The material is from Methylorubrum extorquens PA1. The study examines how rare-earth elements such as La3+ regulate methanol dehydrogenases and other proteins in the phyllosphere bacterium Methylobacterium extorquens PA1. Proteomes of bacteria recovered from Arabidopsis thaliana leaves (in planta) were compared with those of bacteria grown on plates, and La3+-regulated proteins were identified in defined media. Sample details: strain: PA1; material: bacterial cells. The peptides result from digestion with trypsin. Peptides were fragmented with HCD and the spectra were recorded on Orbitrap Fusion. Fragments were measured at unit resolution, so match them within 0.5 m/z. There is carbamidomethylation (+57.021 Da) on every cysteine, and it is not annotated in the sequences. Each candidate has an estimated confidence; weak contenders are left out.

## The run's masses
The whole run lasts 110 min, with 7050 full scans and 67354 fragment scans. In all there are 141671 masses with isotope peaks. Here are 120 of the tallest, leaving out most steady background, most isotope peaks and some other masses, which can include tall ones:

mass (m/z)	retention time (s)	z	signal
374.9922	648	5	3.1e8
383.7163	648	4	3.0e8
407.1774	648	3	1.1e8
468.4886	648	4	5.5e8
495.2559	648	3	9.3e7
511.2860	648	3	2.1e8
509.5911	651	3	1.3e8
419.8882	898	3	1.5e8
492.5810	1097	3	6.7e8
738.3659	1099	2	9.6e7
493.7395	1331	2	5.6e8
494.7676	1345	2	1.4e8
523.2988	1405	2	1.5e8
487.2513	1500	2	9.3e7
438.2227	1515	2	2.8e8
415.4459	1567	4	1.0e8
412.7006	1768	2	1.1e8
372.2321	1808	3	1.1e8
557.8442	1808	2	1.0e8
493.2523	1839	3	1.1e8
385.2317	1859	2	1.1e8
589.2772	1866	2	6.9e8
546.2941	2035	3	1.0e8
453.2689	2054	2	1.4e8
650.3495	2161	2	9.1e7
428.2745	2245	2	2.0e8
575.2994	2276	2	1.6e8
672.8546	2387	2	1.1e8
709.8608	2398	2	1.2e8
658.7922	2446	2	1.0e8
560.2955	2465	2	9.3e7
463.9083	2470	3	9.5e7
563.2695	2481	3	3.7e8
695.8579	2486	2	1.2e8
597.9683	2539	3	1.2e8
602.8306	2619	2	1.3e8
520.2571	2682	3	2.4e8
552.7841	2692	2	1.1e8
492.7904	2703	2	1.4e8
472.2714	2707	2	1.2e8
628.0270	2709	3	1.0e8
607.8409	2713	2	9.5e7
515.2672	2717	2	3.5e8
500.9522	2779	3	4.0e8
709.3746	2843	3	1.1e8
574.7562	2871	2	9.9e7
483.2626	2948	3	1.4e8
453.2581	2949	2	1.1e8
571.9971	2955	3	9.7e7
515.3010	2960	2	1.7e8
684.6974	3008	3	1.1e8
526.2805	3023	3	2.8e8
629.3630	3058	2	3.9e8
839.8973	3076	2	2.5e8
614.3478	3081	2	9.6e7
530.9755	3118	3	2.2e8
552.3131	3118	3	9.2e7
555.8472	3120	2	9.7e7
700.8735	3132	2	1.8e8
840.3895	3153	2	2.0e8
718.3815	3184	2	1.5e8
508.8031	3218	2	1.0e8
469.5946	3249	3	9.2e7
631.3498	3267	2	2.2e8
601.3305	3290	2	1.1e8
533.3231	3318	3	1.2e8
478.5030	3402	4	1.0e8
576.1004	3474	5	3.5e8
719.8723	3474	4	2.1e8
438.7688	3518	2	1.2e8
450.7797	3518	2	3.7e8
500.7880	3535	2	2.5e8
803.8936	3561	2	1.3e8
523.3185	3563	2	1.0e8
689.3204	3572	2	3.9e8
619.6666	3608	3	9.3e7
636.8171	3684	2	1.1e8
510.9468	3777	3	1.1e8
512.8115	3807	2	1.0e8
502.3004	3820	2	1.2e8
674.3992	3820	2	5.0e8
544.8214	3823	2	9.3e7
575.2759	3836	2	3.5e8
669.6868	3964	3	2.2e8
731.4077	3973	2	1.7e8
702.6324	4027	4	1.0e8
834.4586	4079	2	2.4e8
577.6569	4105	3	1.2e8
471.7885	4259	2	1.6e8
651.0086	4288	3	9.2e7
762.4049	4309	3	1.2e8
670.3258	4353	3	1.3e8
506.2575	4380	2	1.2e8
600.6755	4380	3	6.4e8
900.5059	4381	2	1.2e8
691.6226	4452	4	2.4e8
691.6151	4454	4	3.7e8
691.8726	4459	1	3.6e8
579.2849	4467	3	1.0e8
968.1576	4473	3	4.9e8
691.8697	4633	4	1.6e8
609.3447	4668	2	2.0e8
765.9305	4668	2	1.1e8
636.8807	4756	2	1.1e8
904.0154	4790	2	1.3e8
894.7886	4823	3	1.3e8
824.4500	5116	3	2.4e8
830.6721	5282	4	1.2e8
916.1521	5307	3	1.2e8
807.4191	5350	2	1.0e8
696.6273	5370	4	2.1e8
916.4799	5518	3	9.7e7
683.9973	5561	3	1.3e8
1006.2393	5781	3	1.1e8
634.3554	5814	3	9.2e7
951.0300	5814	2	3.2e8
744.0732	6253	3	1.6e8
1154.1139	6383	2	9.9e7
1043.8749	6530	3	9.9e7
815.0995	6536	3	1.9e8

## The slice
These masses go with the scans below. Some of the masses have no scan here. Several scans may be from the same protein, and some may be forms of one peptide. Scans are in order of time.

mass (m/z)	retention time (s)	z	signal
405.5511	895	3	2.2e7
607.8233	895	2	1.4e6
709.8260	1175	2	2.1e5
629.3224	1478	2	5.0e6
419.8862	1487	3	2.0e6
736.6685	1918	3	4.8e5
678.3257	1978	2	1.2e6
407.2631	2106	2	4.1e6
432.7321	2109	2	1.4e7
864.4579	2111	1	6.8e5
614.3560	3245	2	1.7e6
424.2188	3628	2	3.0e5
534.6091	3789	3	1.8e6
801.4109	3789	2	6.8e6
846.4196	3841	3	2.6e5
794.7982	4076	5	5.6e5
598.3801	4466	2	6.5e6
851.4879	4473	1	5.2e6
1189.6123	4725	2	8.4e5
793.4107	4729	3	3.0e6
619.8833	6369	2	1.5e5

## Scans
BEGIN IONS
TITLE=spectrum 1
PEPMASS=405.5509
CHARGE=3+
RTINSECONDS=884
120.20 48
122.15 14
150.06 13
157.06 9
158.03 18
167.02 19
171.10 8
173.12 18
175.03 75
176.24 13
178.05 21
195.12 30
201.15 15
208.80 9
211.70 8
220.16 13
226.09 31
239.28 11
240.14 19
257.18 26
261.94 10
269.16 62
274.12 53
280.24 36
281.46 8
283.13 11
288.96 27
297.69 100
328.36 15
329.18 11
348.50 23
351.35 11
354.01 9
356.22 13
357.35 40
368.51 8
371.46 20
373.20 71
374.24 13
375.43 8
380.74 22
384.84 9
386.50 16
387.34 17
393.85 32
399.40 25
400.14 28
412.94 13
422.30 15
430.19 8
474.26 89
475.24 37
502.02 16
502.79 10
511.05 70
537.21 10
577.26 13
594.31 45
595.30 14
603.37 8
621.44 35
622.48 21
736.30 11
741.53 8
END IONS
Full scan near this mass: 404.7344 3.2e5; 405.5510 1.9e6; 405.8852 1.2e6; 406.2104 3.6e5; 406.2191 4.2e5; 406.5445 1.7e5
Assigned peaks:
* 175.03 = y1+ +R
* 274.12 = y2+ +V
* 373.20 = y3+ +V
* 474.26 = y4+ +T
* 621.44 = y5+ +F
* 736.30 = y6+ +D
* 511.05 = y8++ +RQ
* 195.12 = b2+ +GH
* 240.14 = b4++ +RQ
* 594.31 = b5+ +D
* 297.69 = b5++
* 157.06 = y1-H2O+
* 158.03 = y1-NH3+
* 356.22 = y3-NH3+
* 167.02 = a2+
* 120.20 = F immonium
* 374.24 = y3+ M+1
* 475.24 = y4+ M+1
* 595.30 = b5+ M+1
Candidate: GHRQDFTVVR
Certainty: secure
Other candidates: -

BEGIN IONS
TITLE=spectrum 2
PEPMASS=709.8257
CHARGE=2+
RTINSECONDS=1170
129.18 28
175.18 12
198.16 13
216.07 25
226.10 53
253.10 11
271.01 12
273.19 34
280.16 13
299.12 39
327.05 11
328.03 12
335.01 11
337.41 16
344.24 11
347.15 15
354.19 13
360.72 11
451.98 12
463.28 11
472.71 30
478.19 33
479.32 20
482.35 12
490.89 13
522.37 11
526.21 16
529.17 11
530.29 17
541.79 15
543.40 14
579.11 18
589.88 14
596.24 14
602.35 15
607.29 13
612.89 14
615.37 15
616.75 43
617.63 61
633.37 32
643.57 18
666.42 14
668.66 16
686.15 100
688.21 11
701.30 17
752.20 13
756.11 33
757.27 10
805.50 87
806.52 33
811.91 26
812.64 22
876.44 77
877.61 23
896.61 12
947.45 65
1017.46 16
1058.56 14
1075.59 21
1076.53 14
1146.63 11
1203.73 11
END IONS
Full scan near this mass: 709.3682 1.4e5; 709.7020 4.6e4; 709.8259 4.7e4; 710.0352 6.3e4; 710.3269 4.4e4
Assigned peaks:
* 175.18 = y1+ +R
* 633.37 = y5+
* 805.50 = y7+ +GD
* 876.44 = y8+ +A
* 947.45 = y9+ +A
* 1075.59 = y10+ +Q
* 1146.63 = y11+ +A
* 1203.73 = y12+ +G
* 602.35 = y12++
* 216.07 = b2+ +TN
* 273.19 = b3+ +G
* 344.24 = b4+ +A
* 543.40 = b6+ +QA
* 615.37 = y5-H2O+
* 1058.56 = y10-NH3+
* 198.16 = b2-H2O+
* 526.21 = b6-NH3+
* 596.24 = b7-H2O+
* 806.52 = y7+ M+1
* 877.61 = y8+ M+1
* 1076.53 = y10+ M+1
Candidate: TNGAQAAGDQGLCR
Certainty: secure
Other candidates: -

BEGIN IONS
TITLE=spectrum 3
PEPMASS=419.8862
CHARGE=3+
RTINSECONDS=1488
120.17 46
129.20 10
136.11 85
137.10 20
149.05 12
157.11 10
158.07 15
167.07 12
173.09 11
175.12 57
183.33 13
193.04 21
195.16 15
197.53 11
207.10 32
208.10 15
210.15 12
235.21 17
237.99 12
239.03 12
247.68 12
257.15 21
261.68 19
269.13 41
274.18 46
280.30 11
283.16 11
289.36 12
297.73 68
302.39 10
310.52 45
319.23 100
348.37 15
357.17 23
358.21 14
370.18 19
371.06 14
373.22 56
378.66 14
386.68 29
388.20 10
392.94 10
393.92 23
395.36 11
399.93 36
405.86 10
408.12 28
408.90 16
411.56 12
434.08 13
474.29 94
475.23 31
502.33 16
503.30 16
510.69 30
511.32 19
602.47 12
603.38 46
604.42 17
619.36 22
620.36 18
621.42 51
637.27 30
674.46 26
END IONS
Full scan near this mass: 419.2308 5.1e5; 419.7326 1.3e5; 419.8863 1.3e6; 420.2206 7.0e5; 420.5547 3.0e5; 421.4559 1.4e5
Relative to scan 1, the neutral mass is about 43.01 Da heavier. Recurring here: scan 1's y1+, y2+, y3+, y4+, y5+ and y8++. Shifted by that mass, divided by the ion's charge: that scan's b2+ to 237.99, b4++ to 261.68, b5+ to 637.27, b5++ to 319.23.
Assigned peaks:
* 175.12 = y1+ +R
* 274.18 = y2+ +V
* 373.22 = y3+ +V
* 474.29 = y4+ +T
* 621.42 = y5+ +F
* 510.69 = y8++ +RQD
* 237.99 = b2+ +[Carbamyl]-GH
* 261.68 = b4++ +RQ
* 637.27 = b5+ +D
* 319.23 = b5++
* 392.94 = b6++ +F
* 157.11 = y1-H2O+
* 158.07 = y1-NH3+
* 257.15 = y2-NH3+
* 120.17 = F immonium
* 475.23 = y4+ M+1
Candidate: [Carbamyl]-GHRQDFTVVR
Certainty: probable
Other candidates: -

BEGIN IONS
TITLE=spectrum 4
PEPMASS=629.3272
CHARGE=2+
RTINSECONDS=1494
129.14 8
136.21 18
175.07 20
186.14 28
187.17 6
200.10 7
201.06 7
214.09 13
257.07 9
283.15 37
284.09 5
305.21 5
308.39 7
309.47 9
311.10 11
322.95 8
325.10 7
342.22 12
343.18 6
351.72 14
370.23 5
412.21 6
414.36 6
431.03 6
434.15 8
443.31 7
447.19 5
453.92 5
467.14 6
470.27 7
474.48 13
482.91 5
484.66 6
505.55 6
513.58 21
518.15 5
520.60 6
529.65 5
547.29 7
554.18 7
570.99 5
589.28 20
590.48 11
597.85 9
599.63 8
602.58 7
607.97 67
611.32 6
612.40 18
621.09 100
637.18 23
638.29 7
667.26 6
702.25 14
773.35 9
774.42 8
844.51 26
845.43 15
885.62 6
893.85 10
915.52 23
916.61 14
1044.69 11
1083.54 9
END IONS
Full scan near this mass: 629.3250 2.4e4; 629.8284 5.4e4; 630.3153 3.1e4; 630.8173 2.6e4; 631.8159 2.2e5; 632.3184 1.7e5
Assigned peaks:
* 175.07 = y1+ +R
* 589.28 = y5+
* 702.25 = y6+ +L
* 351.72 = y6++
* 773.35 = y7+ +A
* 844.51 = y8+ +A
* 915.52 = y9+ +A
* 214.09 = b2+ +NV
* 342.22 = b3+ +Q
* 325.10 = b3-NH3+
* 467.14 = b5-NH3+
* 186.14 = a2+
* 845.43 = y8+ M+1
* 916.61 = y9+ M+1
Candidate: NVQAAALDNQGR as its M+1 isotope
Certainty: probable
Other candidates: -

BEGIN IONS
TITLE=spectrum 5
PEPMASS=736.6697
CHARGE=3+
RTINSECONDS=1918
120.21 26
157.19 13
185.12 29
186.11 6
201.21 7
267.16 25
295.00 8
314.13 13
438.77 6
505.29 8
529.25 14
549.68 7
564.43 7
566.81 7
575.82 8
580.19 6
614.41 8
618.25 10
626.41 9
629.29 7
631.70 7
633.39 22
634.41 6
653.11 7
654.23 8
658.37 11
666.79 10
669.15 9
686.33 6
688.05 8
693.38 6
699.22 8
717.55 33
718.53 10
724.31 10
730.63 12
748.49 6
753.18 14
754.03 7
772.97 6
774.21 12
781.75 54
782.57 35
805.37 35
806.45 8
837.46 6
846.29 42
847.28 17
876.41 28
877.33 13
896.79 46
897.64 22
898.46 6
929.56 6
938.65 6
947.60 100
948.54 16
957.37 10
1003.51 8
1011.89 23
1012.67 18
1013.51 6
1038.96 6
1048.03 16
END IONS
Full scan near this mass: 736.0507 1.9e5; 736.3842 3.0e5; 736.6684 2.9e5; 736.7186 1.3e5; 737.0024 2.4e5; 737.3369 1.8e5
Relative to scan 2, the neutral mass is about 789.35 Da heavier. The peaks in common include that scan's y5+, y7+, y8+ and y9+.
Assigned peaks:
* 505.29 = y4+
* 633.39 = y5+ +Q
* 748.49 = y6+ +D
* 805.37 = y7+ +G
* 876.41 = y8+ +A
* 438.77 = y8++
* 947.60 = y9+ +A
* 774.21 = y15++
* 957.37 = y18++ +DDH
* 688.05 = y19+++ +F
* 295.00 = b2+ +FF
* 666.79 = b12++
* 157.19 = y1-H2O+
* 529.25 = y10-H2O++
* 693.38 = b13-H2O++
* 267.16 = a2+
* 120.21 = F immonium
* 634.41 = y5+ M+1
* 806.45 = y7+ M+1
* 877.33 = y8+ M+1
* 948.54 = y9+ M+1
Candidate: FFDDHKTNGAQAAGDQGLCR
Certainty: probable
Other candidates: -

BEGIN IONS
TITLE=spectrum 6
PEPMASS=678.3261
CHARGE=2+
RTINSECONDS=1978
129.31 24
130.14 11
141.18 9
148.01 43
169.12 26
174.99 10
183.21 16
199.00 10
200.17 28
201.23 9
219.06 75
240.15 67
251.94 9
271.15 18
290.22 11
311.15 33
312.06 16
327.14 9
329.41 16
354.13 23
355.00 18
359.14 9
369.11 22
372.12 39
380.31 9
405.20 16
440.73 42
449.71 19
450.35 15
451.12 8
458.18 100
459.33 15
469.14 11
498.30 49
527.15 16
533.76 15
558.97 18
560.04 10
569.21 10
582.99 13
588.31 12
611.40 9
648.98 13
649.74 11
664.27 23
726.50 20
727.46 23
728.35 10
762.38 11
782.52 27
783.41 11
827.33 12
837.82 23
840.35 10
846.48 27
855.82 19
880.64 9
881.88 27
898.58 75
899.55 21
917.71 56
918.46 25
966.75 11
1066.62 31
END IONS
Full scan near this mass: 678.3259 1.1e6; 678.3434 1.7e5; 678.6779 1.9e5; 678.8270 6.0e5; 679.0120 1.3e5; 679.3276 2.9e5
Assigned peaks: none made
Candidate: no reliable match

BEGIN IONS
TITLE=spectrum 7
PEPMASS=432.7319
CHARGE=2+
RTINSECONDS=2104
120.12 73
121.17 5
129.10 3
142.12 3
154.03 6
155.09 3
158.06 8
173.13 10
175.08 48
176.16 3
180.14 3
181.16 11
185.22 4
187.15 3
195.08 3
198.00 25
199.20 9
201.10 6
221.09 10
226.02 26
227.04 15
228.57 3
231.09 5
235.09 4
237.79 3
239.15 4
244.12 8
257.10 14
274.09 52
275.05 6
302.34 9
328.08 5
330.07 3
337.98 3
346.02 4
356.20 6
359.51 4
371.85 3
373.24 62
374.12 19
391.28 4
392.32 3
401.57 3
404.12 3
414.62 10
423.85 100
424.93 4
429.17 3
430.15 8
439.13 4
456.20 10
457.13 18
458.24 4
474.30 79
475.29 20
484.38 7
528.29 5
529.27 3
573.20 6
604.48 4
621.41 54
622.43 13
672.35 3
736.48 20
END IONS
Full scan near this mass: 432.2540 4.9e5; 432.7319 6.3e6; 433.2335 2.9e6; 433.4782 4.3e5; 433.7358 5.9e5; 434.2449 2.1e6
Compared with scan 1, the neutral mass is about 350.18 Da lighter. Shared peaks include scan 1's y1+, y2+, y3+, y4+, y5+ and y6+. Shifted by that mass: that scan's b5+ to 244.12 (b2+ here).
Assigned peaks:
* 175.08 = y1+ +R
* 274.09 = y2+ +V
* 373.24 = y3+ +V
* 474.30 = y4+ +T
* 621.41 = y5+ +F
* 736.48 = y6+ +D
* 244.12 = b2+ +QD
* 391.28 = b3+ +F
* 158.06 = y1-NH3+
* 257.10 = y2-NH3+
* 356.20 = y3-NH3+
* 456.20 = y4-H2O+
* 302.34 = y5-H2O++
* 226.02 = b2-H2O+
* 573.20 = b5-H2O+
* 672.35 = b6-H2O+
* 423.85 = p-H2O++
* 120.12 = F immonium
* 475.29 = y4+ M+1
* 622.43 = y5+ M+1
Candidate: QDFTVVR
Certainty: secure
Other candidates: -

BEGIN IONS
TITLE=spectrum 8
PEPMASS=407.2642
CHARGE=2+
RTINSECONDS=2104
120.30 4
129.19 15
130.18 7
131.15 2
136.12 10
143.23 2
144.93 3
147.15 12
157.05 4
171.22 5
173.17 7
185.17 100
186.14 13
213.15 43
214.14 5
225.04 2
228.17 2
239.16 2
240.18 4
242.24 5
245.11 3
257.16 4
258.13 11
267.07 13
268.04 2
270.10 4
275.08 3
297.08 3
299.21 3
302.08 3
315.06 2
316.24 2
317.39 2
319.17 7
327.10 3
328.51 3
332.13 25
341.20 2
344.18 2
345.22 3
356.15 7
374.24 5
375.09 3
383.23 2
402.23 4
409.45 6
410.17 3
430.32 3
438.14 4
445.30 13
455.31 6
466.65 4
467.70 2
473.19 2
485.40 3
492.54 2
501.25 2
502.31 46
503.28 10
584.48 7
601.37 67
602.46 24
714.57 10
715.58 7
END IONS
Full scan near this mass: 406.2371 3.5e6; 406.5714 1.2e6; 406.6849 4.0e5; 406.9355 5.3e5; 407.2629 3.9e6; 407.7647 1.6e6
Assigned peaks:
* 147.15 = y1+ +K
* 332.13 = y3+ +GQ
* 445.30 = y4+ +L
* 502.31 = y5+ +G
* 601.37 = y6+ +V
* 714.57 = y7+ +L
* 213.15 = b2+ +VL
* 129.19 = y1-H2O+
* 257.16 = y2-H2O+
* 258.13 = y2-NH3+
* 185.17 = a2+
* 503.28 = y5+ M+1
* 602.46 = y6+ M+1
Candidate: VLVGLGQK
Certainty: secure
Other candidates: -

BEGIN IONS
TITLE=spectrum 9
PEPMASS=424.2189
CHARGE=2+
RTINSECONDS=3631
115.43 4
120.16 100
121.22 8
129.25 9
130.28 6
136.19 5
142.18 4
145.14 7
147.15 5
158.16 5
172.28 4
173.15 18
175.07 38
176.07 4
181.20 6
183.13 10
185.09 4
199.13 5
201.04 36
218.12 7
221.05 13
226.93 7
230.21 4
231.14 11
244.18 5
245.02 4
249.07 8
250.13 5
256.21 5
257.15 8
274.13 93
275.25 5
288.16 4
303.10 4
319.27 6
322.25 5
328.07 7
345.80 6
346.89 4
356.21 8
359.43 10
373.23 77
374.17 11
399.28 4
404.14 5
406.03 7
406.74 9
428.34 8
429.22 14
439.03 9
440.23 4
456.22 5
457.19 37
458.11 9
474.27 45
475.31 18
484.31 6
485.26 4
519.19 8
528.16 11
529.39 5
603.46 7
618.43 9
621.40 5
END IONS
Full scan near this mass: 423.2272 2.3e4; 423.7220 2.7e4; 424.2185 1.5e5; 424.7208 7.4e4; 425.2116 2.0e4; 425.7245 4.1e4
Compared with scan 7, the neutral mass is about 17.03 Da lighter. The peaks in common include that scan's y1+, y2+, y3+, y4+ and y5+.
Assigned peaks:
* 175.07 = y1+ +R
* 274.13 = y2+ +V
* 373.23 = y3+ +V
* 474.27 = y4+ +T
* 621.40 = y5+ +F
* 257.15 = y2-NH3+
* 456.22 = y4-H2O+
* 457.19 = b4-H2O+
* 199.13 = a2+
* 120.16 = F immonium
* 475.31 = y4+ M+1
Candidate: [Gln->pyro-Glu]-QDFTVVR
Certainty: secure
Other candidates: -

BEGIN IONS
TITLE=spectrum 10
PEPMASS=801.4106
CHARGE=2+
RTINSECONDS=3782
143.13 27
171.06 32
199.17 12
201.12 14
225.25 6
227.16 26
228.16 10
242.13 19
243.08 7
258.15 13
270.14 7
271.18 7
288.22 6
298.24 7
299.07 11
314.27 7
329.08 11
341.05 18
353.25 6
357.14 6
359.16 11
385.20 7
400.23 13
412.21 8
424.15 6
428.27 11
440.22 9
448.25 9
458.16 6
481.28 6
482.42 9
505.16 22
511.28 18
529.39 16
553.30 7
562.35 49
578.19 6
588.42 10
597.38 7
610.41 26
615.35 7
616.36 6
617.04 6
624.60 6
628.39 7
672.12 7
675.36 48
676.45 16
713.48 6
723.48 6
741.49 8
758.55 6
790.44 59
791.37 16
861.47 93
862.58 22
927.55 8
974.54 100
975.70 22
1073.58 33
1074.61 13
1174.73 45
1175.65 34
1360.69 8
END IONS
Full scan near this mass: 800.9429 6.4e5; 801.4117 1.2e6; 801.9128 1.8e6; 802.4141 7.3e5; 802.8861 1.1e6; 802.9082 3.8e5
Assigned peaks:
* 448.25 = y4+
* 505.16 = y5+ +G
* 562.35 = y6+ +G
* 675.36 = y7+ +L
* 790.44 = y8+ +D
* 861.47 = y9+ +A
* 974.54 = y10+ +L
* 1073.58 = y11+ +V
* 1174.73 = y12+ +T
* 1360.69 = y14+ +GE
* 171.06 = b2+ +AV
* 242.13 = b3+ +A
* 299.07 = b4+ +G
* 428.27 = b5+ +E
* 529.39 = b6+ +T
* 628.39 = b7+ +V
* 741.49 = b8+ +L
* 927.55 = b10+ +AD
* 225.25 = b3-NH3+
* 511.28 = b6-H2O+
* 610.41 = b7-H2O+
* 723.48 = b8-H2O+
* 143.13 = a2+
* 271.18 = a4+
* 400.23 = a5+
* 713.48 = a8+
* 676.45 = y7+ M+1
* 791.37 = y8+ M+1
* 862.58 = y9+ M+1
* 975.70 = y10+ M+1
* 1074.61 = y11+ M+1
* 1175.65 = y12+ M+1
Candidate: AVAGETVLADLGGGSER
Certainty: secure
Other candidates: -

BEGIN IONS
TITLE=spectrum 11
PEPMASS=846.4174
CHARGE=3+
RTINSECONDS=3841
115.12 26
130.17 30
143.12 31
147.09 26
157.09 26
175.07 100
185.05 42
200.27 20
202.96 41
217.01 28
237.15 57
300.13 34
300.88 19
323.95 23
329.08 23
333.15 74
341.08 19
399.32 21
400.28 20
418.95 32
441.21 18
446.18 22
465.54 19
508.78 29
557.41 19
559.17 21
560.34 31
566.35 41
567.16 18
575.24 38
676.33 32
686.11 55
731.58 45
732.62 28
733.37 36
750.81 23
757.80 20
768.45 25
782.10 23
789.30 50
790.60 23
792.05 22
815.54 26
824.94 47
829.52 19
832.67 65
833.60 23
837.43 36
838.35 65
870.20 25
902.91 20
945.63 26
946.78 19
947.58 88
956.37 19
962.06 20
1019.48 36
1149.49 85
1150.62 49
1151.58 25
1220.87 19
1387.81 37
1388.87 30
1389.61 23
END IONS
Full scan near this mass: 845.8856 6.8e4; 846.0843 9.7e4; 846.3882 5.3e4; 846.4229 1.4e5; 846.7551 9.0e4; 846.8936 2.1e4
Assigned peaks: none made
Candidate: no reliable match

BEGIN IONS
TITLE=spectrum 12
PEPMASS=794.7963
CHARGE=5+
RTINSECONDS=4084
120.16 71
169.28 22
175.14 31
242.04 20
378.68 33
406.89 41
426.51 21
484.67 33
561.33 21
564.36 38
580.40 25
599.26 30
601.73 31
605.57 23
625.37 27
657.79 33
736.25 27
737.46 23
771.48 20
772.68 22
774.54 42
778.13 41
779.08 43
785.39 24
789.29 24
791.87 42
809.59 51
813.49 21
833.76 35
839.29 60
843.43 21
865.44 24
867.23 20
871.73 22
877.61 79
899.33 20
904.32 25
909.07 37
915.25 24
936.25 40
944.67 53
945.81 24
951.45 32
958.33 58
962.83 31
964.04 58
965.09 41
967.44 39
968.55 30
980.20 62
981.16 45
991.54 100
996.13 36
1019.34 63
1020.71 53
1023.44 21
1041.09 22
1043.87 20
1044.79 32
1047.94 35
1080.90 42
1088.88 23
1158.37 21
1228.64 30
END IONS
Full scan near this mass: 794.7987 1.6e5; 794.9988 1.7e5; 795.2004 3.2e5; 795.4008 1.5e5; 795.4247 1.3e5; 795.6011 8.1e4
Assigned peaks:
* 175.14 = y1+ +R
* 774.54 = y6+
* 1043.87 = y9+ +GLV
* 1044.79 = y18++
* 877.61 = y23+++
* 915.25 = y24+++ +L
* 813.49 = b7+
* 484.67 = b9++ +PG
* 1080.90 = b10+ +L
* 843.43 = b23+++
* 625.37 = y5-H2O+
* 120.16 = F immonium
Candidate: IGQIHYTPGLFLNAELDKASEDNERN[Deamidated]GLVMETTHR
Certainty: favoured
Other candidates: IGQIHYTPGLFLNAELDKASEDNERNGLVMETTHR as its M+1 isotope - outside chance
Either deamidation, or the instrument picked a heavier isotope.

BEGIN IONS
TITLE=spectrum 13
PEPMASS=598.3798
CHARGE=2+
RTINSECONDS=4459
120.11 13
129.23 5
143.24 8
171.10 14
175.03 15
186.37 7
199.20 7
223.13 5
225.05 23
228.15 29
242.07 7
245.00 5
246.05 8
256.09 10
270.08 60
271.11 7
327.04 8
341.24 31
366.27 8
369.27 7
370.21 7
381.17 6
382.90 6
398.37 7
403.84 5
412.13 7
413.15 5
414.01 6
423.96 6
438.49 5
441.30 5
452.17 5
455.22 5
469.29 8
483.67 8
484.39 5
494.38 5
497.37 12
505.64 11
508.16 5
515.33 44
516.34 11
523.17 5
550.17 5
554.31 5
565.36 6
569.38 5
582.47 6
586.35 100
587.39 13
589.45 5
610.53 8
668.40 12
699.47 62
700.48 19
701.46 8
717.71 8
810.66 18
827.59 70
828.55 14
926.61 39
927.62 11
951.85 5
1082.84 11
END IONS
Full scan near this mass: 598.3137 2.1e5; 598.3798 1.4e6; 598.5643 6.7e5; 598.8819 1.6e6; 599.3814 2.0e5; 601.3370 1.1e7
Assigned peaks:
* 175.03 = y1+ +R
* 246.05 = y2+ +A
* 515.33 = y5+ +GLV
* 586.35 = y6+ +A
* 699.47 = y7+ +I
* 827.59 = y8+ +Q
* 926.61 = y9+ +V
* 1082.84 = y11+ +GV
* 171.10 = b2+ +IG
* 270.08 = b3+ +V
* 369.27 = b4+ +V
* 497.37 = b5+ +Q
* 610.53 = b6+ +I
* 228.15 = y2-H2O+
* 441.30 = y4-NH3+
* 569.38 = y6-NH3+
* 143.24 = a2+
* 341.24 = a4+
* 469.29 = a5+
* 582.47 = a6+
* 589.45 = p-H2O++
* 516.34 = y5+ M+1
* 587.39 = y6+ M+1
* 700.48 = y7+ M+1
* 828.55 = y8+ M+1
* 927.62 = y9+ M+1
Candidate: IGVVQIAGLVAR
Certainty: secure
Other candidates: -

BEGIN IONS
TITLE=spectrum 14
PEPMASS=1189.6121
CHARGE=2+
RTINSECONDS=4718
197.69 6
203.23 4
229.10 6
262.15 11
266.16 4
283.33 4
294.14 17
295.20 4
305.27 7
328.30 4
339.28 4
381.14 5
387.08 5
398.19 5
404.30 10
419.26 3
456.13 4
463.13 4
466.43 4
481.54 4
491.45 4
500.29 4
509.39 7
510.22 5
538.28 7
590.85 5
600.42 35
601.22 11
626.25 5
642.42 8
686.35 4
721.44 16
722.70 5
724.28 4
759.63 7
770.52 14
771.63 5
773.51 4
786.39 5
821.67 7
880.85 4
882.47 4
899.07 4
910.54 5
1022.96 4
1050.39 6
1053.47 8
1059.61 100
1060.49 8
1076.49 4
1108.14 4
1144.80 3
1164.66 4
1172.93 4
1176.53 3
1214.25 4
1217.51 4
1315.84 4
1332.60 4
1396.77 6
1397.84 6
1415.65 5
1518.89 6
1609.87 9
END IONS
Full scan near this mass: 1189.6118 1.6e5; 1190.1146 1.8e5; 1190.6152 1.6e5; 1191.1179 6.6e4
Assigned peaks:
* 305.27 = y3+ +ASK
* 404.30 = y4+ +V
* 600.42 = y6+ +PV
* 786.39 = y7+ +W
* 1396.77 = y13+
* 262.15 = b2+ +FN
* 456.13 = b4+ +PP
* 642.42 = b6+ +VS
* 770.52 = b7+ +Q
* 882.47 = y8-NH3+
* 538.28 = b5-NH3+
* 601.22 = y6+ M+1
* 771.63 = b7+ M+1
* 1397.84 = y13+ M+1
Candidate: FNPPVSQPDPQSQGLWPVVASK
Certainty: probable
Other candidates: -

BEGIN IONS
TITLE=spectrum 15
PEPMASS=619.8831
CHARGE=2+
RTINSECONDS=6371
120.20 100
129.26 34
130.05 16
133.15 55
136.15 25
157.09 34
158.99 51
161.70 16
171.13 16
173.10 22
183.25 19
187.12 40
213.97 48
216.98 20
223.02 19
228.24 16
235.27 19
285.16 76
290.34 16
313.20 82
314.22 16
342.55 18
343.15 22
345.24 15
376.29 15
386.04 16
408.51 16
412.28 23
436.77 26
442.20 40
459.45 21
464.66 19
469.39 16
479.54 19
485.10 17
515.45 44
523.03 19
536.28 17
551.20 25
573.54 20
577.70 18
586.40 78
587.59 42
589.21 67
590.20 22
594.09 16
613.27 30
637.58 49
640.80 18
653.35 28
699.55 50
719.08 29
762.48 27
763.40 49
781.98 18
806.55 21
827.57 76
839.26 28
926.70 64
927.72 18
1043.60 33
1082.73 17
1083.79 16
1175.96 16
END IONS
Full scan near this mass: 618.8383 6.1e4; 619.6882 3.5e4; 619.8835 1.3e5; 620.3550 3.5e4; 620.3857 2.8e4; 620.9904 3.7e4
Compared with scan 13, this peptide measures about 43.01 Da heavier. The peaks in common include that scan's y5+, y6+, y7+, y8+, y9+ and y11+. Shifted by that mass: scan 13's b2+ to 213.97, b3+ to 313.20, b4+ to 412.28, b6+ to 653.35.
Assigned peaks:
* 345.24 = y3+ +VAR
* 515.45 = y5+ +GL
* 586.40 = y6+ +A
* 699.55 = y7+ +I
* 827.57 = y8+ +Q
* 926.70 = y9+ +V
* 1082.73 = y11+ +GV
* 157.09 = b1+ +[Carbamyl]-I
* 213.97 = b2+ +G
* 313.20 = b3+ +V
* 412.28 = b4+ +V
* 653.35 = b6+ +QI
* 228.24 = y2-H2O+
* 763.40 = b8-H2O+
* 129.26 = a1+
* 285.16 = a3+
* 927.72 = y9+ M+1
Candidate: [Carbamyl]-IGVVQIAGLVAR
Certainty: probable
Other candidates: -

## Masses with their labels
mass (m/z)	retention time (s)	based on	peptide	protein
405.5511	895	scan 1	GHRQDFTVVR	rplU
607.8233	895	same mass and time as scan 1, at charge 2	GHRQDFTVVR	rplU
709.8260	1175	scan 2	TNGAQAAGDQGLCR	Uncharacterized protein (A0A1S1P0S4)
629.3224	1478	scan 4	NVQAAALDNQGR as its M+1 isotope	yliI
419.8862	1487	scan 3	[Carbamyl]-GHRQDFTVVR	rplU
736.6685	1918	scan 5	FFDDHKTNGAQAAGDQGLCR	Uncharacterized protein (A0A1S1P0S4)
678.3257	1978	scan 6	unlabelled	-
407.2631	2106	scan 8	VLVGLGQK	psd
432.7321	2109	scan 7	QDFTVVR	rplU
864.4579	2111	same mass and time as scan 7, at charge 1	QDFTVVR	rplU
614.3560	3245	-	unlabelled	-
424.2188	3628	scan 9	[Gln->pyro-Glu]-QDFTVVR	rplU
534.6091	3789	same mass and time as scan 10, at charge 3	AVAGETVLADLGGGSER	psd
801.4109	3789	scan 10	AVAGETVLADLGGGSER	psd
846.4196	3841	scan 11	unlabelled	-
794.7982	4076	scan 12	IGQIHYTPGLFLNAELDKASEDNERN[Deamidated]GLVMETTHR (uncertain)	psd, if the peptide is right
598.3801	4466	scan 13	IGVVQIAGLVAR	psd
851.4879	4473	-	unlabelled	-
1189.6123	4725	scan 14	FNPPVSQPDPQSQGLWPVVASK	Uncharacterized protein (A0A1S1P0S4)
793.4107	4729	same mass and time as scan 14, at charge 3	FNPPVSQPDPQSQGLWPVVASK	Uncharacterized protein (A0A1S1P0S4)
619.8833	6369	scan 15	[Carbamyl]-IGVVQIAGLVAR	psd

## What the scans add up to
- Scans 1, 3, 7 and 9: 2 peptides of Large ribosomal subunit protein bL21 (rplU, A9VYM8, Methylorubrum extorquens). These scans cover residues 88-97 of its 130 residues.
- Scans 2, 5 and 14: 3 peptides of Uncharacterized protein (BK022_23385, A0A1S1P0S4, Methylorubrum extorquens). These scans cover residues 14-55 of its 69 residues.
- Scans 8, 10, 13 and 15: 3 peptides of Phosphatidylserine decarboxylase proenzyme (psd, B7KVN4, Methylorubrum extorquens). These scans cover residues 159-170 and 207-231 of its 236 residues. Scan 12 may belong here too.